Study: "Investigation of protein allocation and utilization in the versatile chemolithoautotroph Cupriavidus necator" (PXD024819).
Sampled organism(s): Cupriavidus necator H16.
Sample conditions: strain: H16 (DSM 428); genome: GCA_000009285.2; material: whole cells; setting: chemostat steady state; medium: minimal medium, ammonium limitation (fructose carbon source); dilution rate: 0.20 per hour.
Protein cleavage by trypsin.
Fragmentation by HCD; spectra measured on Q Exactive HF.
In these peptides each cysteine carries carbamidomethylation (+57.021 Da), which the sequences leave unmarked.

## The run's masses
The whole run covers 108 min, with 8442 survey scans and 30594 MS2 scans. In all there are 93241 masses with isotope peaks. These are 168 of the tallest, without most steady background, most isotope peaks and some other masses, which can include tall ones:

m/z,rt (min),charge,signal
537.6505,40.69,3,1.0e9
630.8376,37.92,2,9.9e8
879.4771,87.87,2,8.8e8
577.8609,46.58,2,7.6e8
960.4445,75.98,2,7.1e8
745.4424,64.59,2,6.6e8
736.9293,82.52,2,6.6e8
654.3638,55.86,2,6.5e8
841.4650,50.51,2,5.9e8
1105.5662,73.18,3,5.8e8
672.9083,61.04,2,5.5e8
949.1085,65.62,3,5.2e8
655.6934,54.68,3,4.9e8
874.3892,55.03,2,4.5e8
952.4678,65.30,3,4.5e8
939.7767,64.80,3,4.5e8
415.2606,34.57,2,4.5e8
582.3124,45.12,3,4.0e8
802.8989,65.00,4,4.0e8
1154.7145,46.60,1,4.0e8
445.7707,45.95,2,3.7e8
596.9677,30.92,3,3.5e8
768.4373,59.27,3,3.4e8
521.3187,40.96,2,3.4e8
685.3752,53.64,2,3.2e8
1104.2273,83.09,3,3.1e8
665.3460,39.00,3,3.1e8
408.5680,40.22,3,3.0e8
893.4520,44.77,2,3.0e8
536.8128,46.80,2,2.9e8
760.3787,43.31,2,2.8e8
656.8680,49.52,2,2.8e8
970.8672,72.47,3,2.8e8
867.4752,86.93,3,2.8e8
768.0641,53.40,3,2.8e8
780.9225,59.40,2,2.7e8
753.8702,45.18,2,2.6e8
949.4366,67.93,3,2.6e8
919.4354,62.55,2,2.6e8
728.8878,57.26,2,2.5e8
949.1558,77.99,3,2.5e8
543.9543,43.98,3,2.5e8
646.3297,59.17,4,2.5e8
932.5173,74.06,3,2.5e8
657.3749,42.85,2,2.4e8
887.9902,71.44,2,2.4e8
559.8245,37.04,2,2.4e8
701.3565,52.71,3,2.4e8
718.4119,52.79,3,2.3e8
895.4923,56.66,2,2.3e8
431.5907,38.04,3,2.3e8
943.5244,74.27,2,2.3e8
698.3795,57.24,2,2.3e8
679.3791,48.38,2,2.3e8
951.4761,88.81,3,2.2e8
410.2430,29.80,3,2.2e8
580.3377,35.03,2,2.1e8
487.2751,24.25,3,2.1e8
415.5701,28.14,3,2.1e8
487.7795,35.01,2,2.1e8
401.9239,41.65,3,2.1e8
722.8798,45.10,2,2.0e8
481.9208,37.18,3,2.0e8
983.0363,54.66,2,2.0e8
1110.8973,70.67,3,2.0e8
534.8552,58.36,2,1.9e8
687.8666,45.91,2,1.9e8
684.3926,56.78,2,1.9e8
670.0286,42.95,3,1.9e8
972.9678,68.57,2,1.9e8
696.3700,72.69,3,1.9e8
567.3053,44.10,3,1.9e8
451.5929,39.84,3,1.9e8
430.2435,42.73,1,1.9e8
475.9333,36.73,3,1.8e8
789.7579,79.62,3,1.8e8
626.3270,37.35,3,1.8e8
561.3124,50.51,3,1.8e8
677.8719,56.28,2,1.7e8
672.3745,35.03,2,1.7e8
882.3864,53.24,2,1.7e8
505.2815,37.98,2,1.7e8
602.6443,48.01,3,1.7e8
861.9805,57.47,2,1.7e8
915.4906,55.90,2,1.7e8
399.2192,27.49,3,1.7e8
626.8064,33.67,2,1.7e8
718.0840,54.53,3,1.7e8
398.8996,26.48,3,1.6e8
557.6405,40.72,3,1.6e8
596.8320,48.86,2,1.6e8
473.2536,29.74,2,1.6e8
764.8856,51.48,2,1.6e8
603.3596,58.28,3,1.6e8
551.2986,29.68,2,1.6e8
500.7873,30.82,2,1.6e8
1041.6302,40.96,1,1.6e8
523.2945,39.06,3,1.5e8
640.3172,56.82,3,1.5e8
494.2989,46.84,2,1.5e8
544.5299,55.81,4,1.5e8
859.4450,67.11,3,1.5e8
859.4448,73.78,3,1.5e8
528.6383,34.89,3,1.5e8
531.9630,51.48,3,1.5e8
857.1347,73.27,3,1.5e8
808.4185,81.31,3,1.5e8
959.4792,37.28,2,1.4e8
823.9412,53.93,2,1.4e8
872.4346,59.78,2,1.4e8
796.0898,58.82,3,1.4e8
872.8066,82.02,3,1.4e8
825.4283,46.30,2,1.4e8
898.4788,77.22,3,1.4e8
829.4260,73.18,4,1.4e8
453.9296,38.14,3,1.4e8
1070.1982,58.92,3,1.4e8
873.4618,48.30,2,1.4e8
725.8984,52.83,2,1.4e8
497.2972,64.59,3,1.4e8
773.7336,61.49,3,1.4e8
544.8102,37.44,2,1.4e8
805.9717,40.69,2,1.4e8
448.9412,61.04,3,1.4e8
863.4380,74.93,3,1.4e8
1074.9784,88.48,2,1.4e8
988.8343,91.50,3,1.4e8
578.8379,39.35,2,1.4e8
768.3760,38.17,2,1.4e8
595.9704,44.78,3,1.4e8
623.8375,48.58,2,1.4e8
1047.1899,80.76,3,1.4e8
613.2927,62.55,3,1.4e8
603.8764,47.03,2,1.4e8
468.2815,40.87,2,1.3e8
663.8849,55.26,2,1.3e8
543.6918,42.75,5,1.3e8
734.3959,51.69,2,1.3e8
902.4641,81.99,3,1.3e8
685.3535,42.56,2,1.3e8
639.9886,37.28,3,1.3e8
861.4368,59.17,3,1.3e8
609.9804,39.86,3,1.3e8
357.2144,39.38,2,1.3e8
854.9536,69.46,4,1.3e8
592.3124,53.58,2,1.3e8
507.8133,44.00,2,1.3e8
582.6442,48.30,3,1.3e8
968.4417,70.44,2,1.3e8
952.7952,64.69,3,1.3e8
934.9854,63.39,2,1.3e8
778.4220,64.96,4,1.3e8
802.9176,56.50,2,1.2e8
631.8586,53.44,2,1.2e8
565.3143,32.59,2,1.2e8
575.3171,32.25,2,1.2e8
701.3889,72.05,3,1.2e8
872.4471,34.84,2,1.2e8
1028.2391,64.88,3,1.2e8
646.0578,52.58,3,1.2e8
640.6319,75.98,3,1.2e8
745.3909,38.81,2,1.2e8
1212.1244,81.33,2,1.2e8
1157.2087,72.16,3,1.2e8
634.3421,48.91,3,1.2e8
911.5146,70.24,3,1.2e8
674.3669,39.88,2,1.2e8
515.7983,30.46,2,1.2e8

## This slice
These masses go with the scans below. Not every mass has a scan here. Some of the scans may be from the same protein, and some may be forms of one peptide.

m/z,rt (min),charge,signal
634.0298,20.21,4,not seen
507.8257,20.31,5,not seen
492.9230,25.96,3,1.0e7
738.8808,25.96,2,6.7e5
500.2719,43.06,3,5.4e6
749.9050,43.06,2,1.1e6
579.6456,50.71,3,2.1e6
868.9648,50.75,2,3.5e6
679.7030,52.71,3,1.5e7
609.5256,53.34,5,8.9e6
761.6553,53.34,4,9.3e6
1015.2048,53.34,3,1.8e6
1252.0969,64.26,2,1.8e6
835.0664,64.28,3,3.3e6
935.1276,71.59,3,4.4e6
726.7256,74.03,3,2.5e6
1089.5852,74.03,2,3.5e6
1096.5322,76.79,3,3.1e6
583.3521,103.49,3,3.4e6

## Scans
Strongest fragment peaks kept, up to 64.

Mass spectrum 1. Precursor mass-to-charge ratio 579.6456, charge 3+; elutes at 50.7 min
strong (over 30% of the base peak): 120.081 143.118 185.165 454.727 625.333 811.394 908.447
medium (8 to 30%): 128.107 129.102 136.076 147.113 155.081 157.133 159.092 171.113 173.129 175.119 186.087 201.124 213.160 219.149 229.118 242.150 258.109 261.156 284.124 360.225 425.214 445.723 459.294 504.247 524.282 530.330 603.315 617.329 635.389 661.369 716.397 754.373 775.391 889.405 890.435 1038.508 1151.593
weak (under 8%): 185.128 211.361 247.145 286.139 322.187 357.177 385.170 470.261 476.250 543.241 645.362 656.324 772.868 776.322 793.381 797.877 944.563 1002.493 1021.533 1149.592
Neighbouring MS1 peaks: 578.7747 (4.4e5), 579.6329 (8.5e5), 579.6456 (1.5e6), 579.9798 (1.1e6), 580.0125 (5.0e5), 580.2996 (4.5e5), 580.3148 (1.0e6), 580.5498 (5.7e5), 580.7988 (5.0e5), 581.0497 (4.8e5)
Peptide call: VIFVEGALPGETVSYR
Confidence: 99%
Could also be: n/a
Protein: 23S rRNA (uracil(1939)-C(5))-methyltransferase RlmD (rlmD, Q0K956)
Matched peaks: Imm-F 120.081, Imm-Y 136.076, int(PG) 155.081, int(AL-CO) 157.133, int(TV-CO) 173.129, y1 175.119, int(AL) 185.128, a2 185.165, int(TV) 201.124, b2 213.160, int(FV-CO) 219.149, int(GAL) 242.150, int(FV) 247.145, int(EGA) 258.109, int(PGE) 284.124, int(VEGA) 357.177, b3 360.225, int(PGET) 385.170, y3 425.214, y8-H2O++ 445.723, y8++ 454.727, b4 459.294, y4 524.282, y5 625.333, b6 645.362, b7 716.397, y6 754.373, y7-H2O 793.381, y7 811.394, y8-H2O 890.435, y8 908.447, y9 1021.533, y11 1149.592
Probably co-isolated: VEGQELLVM(+15.99)REEDIMAVVNK (4+), giving y1 147.113, b2 229.118, y2 261.156, b3 286.139, y5 530.330, b5 543.241, b6 656.324, y6 661.369

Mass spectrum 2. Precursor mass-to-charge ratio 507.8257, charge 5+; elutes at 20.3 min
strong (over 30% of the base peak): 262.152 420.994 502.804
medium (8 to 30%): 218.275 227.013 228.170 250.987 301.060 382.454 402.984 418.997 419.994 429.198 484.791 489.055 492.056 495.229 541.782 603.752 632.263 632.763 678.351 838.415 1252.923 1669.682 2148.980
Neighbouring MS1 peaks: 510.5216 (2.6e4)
Peptide call: VKPGCQHFGVCGGCSM(+15.99)QHLDSR picked at isotope +2
Confidence: 60%
Could also be: something else 40%
Protein: 23S rRNA (uracil(1939)-C(5))-methyltransferase RlmD (rlmD, Q0K956), if the peptide is right
Matched peaks: b2 228.170, y2 262.152, y8++ 495.229, y10++ 603.752, y11++ 632.263, y11++ M+1 632.763, y7-CH4SO 838.415

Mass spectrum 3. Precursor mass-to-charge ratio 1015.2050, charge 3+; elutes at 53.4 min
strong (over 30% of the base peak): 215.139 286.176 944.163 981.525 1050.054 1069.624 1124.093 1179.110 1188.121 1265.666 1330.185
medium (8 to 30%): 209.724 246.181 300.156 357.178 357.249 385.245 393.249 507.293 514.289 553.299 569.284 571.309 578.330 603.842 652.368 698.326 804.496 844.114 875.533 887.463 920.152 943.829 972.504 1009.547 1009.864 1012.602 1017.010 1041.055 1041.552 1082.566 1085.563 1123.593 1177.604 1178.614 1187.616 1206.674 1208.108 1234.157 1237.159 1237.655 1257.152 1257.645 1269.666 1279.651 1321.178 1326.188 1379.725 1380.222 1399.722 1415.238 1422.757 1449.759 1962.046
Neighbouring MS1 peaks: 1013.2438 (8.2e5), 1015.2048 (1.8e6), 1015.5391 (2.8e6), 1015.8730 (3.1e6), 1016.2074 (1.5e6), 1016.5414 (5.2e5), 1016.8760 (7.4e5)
Peptide call: TLAVEGVQFHPESILSEHGHALLANFVK
Confidence: 99%
Could also be: n/a
Protein: Anthranilate synthase component II (trpG, Q0K6I2)
Matched peaks: b2 215.139, y2 246.181, b3 286.176, int(AVE) 300.156, int(AVEG) 357.178, a4 357.249, b4 385.245, y3 393.249, y4 507.293, b5 514.289, b6-H2O 553.299, b6 571.309, y5 578.330, y11++ 603.842, b7-H2O 652.368, y7 804.496, y8 875.533, y25+++ 920.152, y26+++ 943.829, y26+++ M+1 944.163, y18++ 981.525, y9 1012.602, y19-H2O++ 1041.055, y19-NH3++ 1041.552, y19++ 1050.054, y10 1069.624, b10 1082.566, y20++ 1123.593, y20++ M+1 1124.093, y21-H2O++ 1178.614, y21-NH3++ 1179.110, y21++ 1187.616, y21++ M+1 1188.121, y11 1206.674, y22++ 1237.159, y22++ M+1 1237.655, y23-NH3++ 1257.152, y23-NH3++ M+1 1257.645, y23++ 1265.666, y24-H2O++ 1321.178, b25++ 1326.188, y24++ 1330.185, y25++ 1379.725, y25++ M+1 1380.222, b26++ 1399.722, y26++ 1415.238, y13 1422.757, y18 1962.046

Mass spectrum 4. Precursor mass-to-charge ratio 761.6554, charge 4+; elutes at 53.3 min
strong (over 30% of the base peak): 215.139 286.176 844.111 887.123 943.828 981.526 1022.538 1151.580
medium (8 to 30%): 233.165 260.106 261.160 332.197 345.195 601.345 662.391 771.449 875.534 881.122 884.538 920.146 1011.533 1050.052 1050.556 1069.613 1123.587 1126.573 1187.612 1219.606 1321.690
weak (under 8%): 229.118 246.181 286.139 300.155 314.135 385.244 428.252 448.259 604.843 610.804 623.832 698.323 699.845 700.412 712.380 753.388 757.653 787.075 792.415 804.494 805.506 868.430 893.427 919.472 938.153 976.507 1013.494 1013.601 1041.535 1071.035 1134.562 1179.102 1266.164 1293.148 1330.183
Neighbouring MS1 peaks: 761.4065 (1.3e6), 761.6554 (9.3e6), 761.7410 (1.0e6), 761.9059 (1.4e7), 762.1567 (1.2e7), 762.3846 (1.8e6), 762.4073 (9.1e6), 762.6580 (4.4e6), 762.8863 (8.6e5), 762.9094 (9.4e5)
The same neutral mass as scan 3, at another charge and at about the same time. Shared peaks include scan 3's y10, y18++, y19++, y20++, y21++, y24++, y25+++ and y26+++.
Peptide call: TLAVEGVQFHPESILSEHGHALLANFVK
Confidence: 90%
Could also be: n/a
Protein: Anthranilate synthase component II (trpG, Q0K6I2)
Matched peaks: b2 215.139, int(VE) 229.118, y2 246.181, int(VEG) 286.139, b3 286.176, int(AVE) 300.155, int(PES) 314.135, b4 385.244, y7 804.494, y23+++ 844.111, y8 875.534, y24+++ 887.123, b17++ 919.472, y25+++ 920.146, y26+++ 943.828, y18++ 981.526, y19-NH3++ 1041.535, y19++ 1050.052, y19++ M+1 1050.556, y10 1069.613, y20++ 1123.587, y21-NH3++ 1179.102, y21++ 1187.612, y24++ 1330.183
Probably co-isolated: LFALCGEAHGVTAALAVNAALGR (3+), giving b2 261.160, b3 332.197, y6 601.345, y7 700.412, y8 771.449

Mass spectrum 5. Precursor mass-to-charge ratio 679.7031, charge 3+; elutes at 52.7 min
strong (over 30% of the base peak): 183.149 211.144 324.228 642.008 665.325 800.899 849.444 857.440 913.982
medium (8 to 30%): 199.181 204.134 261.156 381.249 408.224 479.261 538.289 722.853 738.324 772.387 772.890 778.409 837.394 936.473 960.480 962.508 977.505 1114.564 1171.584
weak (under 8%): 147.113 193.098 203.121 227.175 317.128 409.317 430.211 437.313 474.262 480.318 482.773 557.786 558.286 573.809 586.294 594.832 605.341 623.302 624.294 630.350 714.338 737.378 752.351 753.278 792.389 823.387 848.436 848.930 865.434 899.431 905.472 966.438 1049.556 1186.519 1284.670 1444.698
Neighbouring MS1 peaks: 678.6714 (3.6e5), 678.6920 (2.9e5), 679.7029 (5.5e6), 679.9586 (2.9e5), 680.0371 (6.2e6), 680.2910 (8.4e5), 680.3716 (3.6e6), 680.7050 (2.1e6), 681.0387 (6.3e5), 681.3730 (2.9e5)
Peptide call: IPLLGVCLGHQAIGEAFGGK
Confidence: 99%
Could also be: n/a
Protein: Anthranilate synthase component II (trpG, Q0K6I2)
Matched peaks: y1 147.113, a2 183.149, int(LL-CO) 199.181, y2 204.134, b2 211.144, int(LL) 227.175, y3 261.156, int(GVC) 317.128, b3 324.228, int(PLLG) 381.249, y4 408.224, a4 409.317, int(LGVC) 430.211, b4 437.313, y5 479.261, int(PLLGV) 480.318, y11++ 557.786, y11++ M+1 558.286, y12++ 586.294, b11++ 594.832, b12++ 630.350, y19+++ 642.008, y7 665.325, y14-NH3++ 714.338, y14++ 722.853, y15++ 772.387, y15++ M+1 772.890, y8 778.409, y16-NH3++ 792.389, y16++ 800.899, y17-H2O++ 848.436, y17-NH3++ 848.930, y9 849.444, y17++ 857.440, y18-NH3++ 905.472, y18++ 913.982, y10-NH3 960.480, y19++ 962.508, y10 977.505, y11 1114.564, y12 1171.584, y13 1284.670, y14 1444.698

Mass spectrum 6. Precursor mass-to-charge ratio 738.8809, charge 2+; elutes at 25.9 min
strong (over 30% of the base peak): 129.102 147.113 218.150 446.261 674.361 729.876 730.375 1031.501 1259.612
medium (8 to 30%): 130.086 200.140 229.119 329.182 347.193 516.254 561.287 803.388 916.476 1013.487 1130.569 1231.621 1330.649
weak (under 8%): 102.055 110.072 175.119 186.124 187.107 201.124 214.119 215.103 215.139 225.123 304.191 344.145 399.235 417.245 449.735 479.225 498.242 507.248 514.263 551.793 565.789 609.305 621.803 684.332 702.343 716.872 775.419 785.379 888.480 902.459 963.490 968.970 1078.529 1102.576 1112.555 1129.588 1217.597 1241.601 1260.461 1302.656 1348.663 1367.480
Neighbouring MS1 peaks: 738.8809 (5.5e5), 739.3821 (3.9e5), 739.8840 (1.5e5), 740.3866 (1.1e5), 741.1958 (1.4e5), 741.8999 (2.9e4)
Peptide call: ELRDSTTIDVEAK
Confidence: 99%
Could also be: n/a
Protein: Sec-independent protein translocase protein TatA (tatA, Q0K698)
Matched peaks: a1 102.055, y1-H2O 129.102, y1-NH3 130.086, y1 147.113, int(DV-CO) 187.107, y2-H2O 200.140, y2-NH3 201.124, int(DV) 215.103, a2 215.139, y2 218.150, b2-H2O 225.123, int(ID) 229.119, y3-H2O 329.182, int(DVE) 344.145, y3 347.193, b3 399.235, y4 446.261, b8-H2O++ 449.735, b9-H2O++ 507.248, b4 514.263, b9++ 516.254, y5 561.287, b10++ 565.789, y11-NH3++ 609.305, b11-NH3++ 621.803, b6-H2O 684.332, b6 702.343, precursor-H2O++ 729.876, precursor-H2O++ M+1 730.375, y7 775.419, b7-H2O 785.379, b7 803.388, a8 888.480, b8 916.476, b9-H2O 1013.487, b9 1031.501, y10 1078.529, a10 1102.576, b10-H2O 1112.555, b10 1130.569, y11-NH3 1217.597, a11 1231.621, b11-H2O 1241.601, b11 1259.612, a12 1302.656, b12 1330.649

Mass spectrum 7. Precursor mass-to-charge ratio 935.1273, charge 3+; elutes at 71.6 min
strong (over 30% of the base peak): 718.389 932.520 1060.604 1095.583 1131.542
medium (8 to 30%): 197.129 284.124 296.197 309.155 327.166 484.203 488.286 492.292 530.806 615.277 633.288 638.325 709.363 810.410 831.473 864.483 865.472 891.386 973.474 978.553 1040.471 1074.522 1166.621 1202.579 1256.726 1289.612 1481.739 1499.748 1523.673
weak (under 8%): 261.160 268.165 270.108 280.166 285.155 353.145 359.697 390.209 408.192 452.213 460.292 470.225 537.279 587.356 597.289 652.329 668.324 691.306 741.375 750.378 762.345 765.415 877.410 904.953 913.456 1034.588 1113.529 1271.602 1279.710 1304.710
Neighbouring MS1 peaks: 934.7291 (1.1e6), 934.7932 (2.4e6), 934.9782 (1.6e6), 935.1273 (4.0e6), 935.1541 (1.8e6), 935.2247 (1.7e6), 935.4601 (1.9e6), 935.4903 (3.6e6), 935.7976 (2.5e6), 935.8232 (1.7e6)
Peptide call: GPDTVYPFYPADAELAYTLPEFGIR picked at isotope +1
Confidence: 99%
Could also be: n/a
Protein: 23S rRNA (uracil(1939)-C(5))-methyltransferase RlmD (rlmD, Q0K956)
Matched peaks: b3 270.108, int(PAD) 284.124, b4-H2O 353.145, y6++ 359.697, int(YPF) 408.192, b5-H2O 452.213, b5 470.225, int(PADAE) 484.203, y4 492.292, int(PADAEL) 597.289, b6-H2O 615.277, b6 633.288, int(PFYPAD) 691.306, y6 718.389, y7 831.473, b8 877.410, y8 932.520, b9 1040.471, y9 1095.583, y10 1166.621, y11 1279.710, b14 1523.673

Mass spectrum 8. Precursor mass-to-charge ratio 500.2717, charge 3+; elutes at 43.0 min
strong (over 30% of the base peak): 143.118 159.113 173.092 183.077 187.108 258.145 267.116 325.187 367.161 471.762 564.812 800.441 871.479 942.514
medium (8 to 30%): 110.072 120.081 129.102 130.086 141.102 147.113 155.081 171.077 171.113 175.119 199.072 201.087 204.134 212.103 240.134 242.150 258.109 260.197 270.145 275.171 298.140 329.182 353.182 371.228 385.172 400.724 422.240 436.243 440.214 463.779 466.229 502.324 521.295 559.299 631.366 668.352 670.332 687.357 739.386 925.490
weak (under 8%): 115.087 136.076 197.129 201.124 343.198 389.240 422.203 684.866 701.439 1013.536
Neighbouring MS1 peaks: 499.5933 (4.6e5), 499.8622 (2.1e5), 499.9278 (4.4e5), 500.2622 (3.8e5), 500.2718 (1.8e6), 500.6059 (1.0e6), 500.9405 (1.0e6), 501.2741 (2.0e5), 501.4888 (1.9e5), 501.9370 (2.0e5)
Peptide call: EAGISVAALQHFAGK
Confidence: 99%
Could also be: n/a
Protein: Anthranilate synthase component II (trpG, Q0K6I2)
Matched peaks: Imm-H 110.072, Imm-F 120.081, y1-H2O 129.102, y1-NH3 130.086, int(GI-CO) 143.118, y1 147.113, int(GI) 171.113, a2 173.092, b2-H2O 183.077, y2-NH3 187.108, b2 201.087, int(IS) 201.124, y2 204.134, int(LQ) 242.150, b3 258.109, y3-NH3 258.145, y3 275.171, int(AGIS) 329.182, b4-H2O 353.182, int(ISVA) 371.228, y7++ 400.724, y4 422.240, y8++ 436.243, b5-H2O 440.214, y9++ 471.762, y10++ 521.295, y5 559.299, y11++ 564.812, y6-NH3 670.332, y6 687.357, y7 800.441, y8 871.479, y9-NH3 925.490, y9 942.514

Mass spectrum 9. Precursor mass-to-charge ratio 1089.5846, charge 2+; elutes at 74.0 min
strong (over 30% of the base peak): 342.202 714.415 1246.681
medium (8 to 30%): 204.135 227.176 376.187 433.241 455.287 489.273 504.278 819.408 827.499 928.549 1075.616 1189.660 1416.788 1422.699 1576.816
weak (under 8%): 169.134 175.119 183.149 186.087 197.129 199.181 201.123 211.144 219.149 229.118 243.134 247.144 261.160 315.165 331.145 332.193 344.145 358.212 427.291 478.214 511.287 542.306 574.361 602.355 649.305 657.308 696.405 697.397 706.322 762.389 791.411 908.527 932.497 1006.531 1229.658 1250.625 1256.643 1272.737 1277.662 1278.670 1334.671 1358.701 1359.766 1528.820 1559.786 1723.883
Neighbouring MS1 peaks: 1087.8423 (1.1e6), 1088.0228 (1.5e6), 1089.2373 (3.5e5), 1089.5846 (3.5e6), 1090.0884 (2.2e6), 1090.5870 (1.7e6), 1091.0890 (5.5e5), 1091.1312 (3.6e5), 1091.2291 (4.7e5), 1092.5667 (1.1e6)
Peptide call: LLDLFCGIGNFTLPLATQGK
Confidence: 99%
Could also be: n/a
Protein: 23S rRNA (uracil(1939)-C(5))-methyltransferase RlmD (rlmD, Q0K956)
Matched peaks: int(LP-CO) 183.149, int(QG) 186.087, a2 199.181, int(LD-CO) 201.123, y2 204.135, int(LP) 211.144, b2 227.176, int(LD) 229.118, int(LF) 261.160, y3-NH3 315.165, int(CGI) 331.145, y3 332.193, b3 342.202, int(DLF) 376.187, a4 427.291, y4 433.241, b4 455.287, int(LFCG) 478.214, int(LDLF) 489.273, y5 504.278, int(PLATQ) 511.287, a5 574.361, b5 602.355, y7-H2O 696.405, y7 714.415, b6 762.389, a7 791.411, b7 819.408, y8 827.499, y9 928.549, b8 932.497, y10 1075.616, y11 1189.660, y12-NH3 1229.658, y12 1246.681, b11 1250.625, y13 1359.766, y14 1416.788, y15-NH3 1559.786, y15 1576.816, y16 1723.883

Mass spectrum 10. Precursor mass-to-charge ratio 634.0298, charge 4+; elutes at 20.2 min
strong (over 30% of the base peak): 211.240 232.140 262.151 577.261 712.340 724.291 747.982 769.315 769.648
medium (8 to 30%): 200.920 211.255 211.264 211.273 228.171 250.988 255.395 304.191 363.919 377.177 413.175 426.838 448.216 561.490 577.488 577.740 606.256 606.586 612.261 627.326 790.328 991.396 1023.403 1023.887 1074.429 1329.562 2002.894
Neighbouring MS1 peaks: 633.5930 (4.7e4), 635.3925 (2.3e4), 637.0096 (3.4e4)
Peptide call: VKPGCQHFGVCGGCSM(+15.99)QHLDSR
Confidence: 60%
Could also be: something else 40%
Protein: 23S rRNA (uracil(1939)-C(5))-methyltransferase RlmD (rlmD, Q0K956), if the peptide is right
Matched peaks: b2 228.171, y2 262.151, y3 377.177, y5 627.326, y20+++ 769.315, y20+++ M+1 769.648, y14++ 790.328

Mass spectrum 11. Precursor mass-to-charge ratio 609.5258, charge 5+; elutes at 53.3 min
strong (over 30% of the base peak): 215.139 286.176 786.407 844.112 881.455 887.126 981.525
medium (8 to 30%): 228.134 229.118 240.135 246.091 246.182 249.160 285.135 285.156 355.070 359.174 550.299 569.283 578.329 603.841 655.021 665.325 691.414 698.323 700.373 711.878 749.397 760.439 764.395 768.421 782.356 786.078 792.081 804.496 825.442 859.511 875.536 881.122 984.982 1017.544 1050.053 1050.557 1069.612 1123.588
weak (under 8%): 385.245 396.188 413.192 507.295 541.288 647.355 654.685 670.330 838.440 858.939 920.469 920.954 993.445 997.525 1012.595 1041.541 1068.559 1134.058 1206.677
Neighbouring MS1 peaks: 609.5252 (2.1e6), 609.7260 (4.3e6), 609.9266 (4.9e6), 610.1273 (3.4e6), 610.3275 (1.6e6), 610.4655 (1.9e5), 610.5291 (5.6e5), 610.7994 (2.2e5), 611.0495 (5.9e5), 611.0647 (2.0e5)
The same neutral mass as scan 4, in a different charge state and at about the same time. Recurring here: that scan's y7, y8, y10, y18++, y19++, y20++, y23+++ and y24+++.
Peptide call: TLAVEGVQFHPESILSEHGHALLANFVK
Confidence: 99%
Could also be: n/a
Protein: Anthranilate synthase component II (trpG, Q0K6I2)
Matched peaks: b2 215.139, int(VQ) 228.134, int(VE) 229.118, y2 246.182, int(FH) 285.135, int(GVQ) 285.156, b3 286.176, b4 385.245, int(QFH) 413.192, y4 507.295, y5 578.329, y11++ 603.841, y18+++ 654.685, y18+++ M+1 655.021, y6 691.414, y19+++ 700.373, y13++ 711.878, y20+++ 749.397, y14++ 768.421, y21+++ 792.081, y7 804.496, y23+++ 844.112, y8 875.536, y24+++ 887.126, y18++ 981.525, y9 1012.595, y19-NH3++ 1041.541, y19++ 1050.053, y19++ M+1 1050.557, y10 1069.612, y20++ 1123.588, y11 1206.677

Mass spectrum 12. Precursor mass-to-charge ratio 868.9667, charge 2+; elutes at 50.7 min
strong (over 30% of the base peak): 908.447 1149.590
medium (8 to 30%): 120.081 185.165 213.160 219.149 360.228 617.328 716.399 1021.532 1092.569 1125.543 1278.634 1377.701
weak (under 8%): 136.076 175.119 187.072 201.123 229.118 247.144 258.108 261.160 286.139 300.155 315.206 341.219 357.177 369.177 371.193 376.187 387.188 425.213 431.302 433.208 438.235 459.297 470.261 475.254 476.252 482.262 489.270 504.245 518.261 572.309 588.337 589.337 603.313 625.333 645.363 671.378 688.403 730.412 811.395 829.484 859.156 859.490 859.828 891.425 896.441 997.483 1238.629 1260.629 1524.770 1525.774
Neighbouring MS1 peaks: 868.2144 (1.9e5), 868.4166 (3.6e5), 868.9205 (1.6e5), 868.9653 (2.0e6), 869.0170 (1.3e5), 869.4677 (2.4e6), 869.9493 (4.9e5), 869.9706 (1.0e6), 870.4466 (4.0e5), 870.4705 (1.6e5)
Same neutral mass as scan 1, at another charge and at about the same time. Recurring here: that scan's b7, y1, y3, y5, y7, y8, y9 and y11.
Peptide call: VIFVEGALPGETVSYR
Confidence: 99%
Could also be: n/a
Protein: 23S rRNA (uracil(1939)-C(5))-methyltransferase RlmD (rlmD, Q0K956)
Matched peaks: Imm-F 120.081, Imm-Y 136.076, y1 175.119, a2 185.165, int(EG) 187.072, int(TV) 201.123, b2 213.160, int(FV-CO) 219.149, int(VE) 229.118, int(FV) 247.144, int(EGA) 258.108, int(IF) 261.160, int(VEG) 286.139, int(VEGA) 357.177, b3 360.228, int(EGAL) 371.193, int(FVE) 376.187, int(GETV) 387.188, y3 425.213, a4 431.302, int(FVEG) 433.208, b4 459.297, int(IFVE) 489.270, b5 588.337, y5 625.333, b6 645.363, a7 688.403, b7 716.399, y7 811.395, b8 829.484, y8-NH3 891.425, y8 908.447, y9 1021.532, y10 1092.569, y11 1149.590, y12-H2O 1260.629, y12 1278.634, y13 1377.701, y14 1524.770, y14 M+1 1525.774

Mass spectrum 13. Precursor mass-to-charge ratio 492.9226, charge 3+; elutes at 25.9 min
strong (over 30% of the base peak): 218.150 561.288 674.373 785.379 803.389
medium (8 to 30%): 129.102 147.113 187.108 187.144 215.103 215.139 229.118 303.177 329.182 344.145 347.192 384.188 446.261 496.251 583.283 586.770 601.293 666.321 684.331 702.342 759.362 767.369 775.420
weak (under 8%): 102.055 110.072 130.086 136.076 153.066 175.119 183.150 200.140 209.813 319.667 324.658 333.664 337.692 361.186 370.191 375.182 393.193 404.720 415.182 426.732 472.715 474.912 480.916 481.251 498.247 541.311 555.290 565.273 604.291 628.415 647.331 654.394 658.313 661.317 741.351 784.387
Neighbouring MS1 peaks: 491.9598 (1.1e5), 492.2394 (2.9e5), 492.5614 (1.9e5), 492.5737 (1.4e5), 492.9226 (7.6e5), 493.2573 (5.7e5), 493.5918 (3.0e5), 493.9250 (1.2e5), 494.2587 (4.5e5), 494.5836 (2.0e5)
The same neutral mass as scan 6, at another charge and at about the same time. Shared peaks include that scan's b6, b7, y1, y2, y3, y4, y5 and y7.
Peptide call: ELRDSTTIDVEAK
Confidence: 99%
Could also be: n/a
Protein: Sec-independent protein translocase protein TatA (tatA, Q0K698)
Matched peaks: a1 102.055, y1-H2O 129.102, y1-NH3 130.086, y1 147.113, int(DV-CO) 187.108, y2-H2O 200.140, int(DV) 215.103, a2 215.139, y2 218.150, int(ID) 229.118, y3-H2O 329.182, y6++ 337.692, int(DVE) 344.145, y3 347.192, b7-H2O++ 393.193, int(DVEA) 415.182, y4 446.261, b4-H2O 496.251, y5 561.288, b5-H2O 583.283, b5 601.293, y6 674.373, b6-H2O 684.331, b6 702.342, y7 775.420, b7-H2O 785.379, b7 803.389
Probably co-isolated: GRVVEIYGPESSGK (3+), giving b5 541.311, y6 604.291, b6 654.394, y7 661.317

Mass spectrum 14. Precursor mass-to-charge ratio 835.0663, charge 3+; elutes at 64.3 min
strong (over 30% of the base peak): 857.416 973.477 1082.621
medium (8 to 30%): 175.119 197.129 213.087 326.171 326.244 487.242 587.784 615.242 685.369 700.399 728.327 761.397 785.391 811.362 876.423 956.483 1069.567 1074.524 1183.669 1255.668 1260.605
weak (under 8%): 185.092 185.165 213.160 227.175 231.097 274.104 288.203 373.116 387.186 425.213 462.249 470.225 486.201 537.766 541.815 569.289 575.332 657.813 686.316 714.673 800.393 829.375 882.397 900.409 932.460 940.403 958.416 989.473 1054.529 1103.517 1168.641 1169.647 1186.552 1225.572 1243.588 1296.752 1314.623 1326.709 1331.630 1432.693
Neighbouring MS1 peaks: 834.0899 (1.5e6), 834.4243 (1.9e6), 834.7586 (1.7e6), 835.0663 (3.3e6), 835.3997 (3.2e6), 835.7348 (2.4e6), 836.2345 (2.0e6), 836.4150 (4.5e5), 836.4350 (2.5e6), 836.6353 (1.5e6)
Peptide call: ETLPDCLEITAWTPDGEIMGVR
Confidence: 99%
Could also be: n/a
Protein: Anthranilate synthase component II (trpG, Q0K6I2)
Matched peaks: y1 175.119, b2-H2O 213.087, b2 231.097, b3-H2O 326.171, int(PDC) 373.116, y4 462.249, int(LPDC) 486.201, y9++ 487.242, y10++ 537.766, y5 575.332, int(PDCLE) 615.242, y12-NH3++ 657.813, int(PDCLEI) 728.327, y7 761.397, b7-H2O 811.362, b7 829.375, y8 876.423, b8-H2O 940.403, b8 958.416, y9 973.477, y10 1074.524, b11-H2O 1225.572, b11 1243.588, y11 1260.605, y12-NH3 1314.623, y12 1331.630, y13 1432.693

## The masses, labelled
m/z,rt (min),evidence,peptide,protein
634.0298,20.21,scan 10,VKPGCQHFGVCGGCSM(+15.99)QHLDSR (uncertain),"rlmD, if the peptide is right"
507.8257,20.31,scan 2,VKPGCQHFGVCGGCSM(+15.99)QHLDSR picked at isotope +2 (uncertain),"rlmD, if the peptide is right"
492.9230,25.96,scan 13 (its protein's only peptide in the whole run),ELRDSTTIDVEAK,tatA (rests on one peptide)
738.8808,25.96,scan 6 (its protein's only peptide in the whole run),ELRDSTTIDVEAK,tatA (rests on one peptide)
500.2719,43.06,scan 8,EAGISVAALQHFAGK,trpG
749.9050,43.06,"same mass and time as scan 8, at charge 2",EAGISVAALQHFAGK,trpG
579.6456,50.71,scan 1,VIFVEGALPGETVSYR,rlmD
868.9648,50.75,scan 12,VIFVEGALPGETVSYR,rlmD
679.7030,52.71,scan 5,IPLLGVCLGHQAIGEAFGGK,trpG
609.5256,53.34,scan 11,TLAVEGVQFHPESILSEHGHALLANFVK,trpG
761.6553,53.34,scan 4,TLAVEGVQFHPESILSEHGHALLANFVK,trpG
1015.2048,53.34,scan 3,TLAVEGVQFHPESILSEHGHALLANFVK,trpG
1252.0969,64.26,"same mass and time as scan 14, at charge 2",ETLPDCLEITAWTPDGEIMGVR,trpG
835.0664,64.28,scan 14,ETLPDCLEITAWTPDGEIMGVR,trpG
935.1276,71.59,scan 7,GPDTVYPFYPADAELAYTLPEFGIR picked at isotope +1,rlmD
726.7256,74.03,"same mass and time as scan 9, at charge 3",LLDLFCGIGNFTLPLATQGK,rlmD
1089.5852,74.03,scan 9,LLDLFCGIGNFTLPLATQGK,rlmD
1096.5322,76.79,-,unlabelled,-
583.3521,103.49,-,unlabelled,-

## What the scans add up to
- Scans 1, 7, 9 and 12: 3 peptides of 23S rRNA (uracil(1939)-C(5))-methyltransferase RlmD (rlmD, Q0K956). These scans cover residues 26-41, 231-255 and 290-309 of its 441 residues. Scans 2 and 10 may belong here too.
- Scans 3, 4, 5, 8, 11 and 14: 4 peptides of Anthranilate synthase component II (trpG, Q0K6I2). These scans cover residues 58-92, 135-156 and 159-186 of its 189 residues.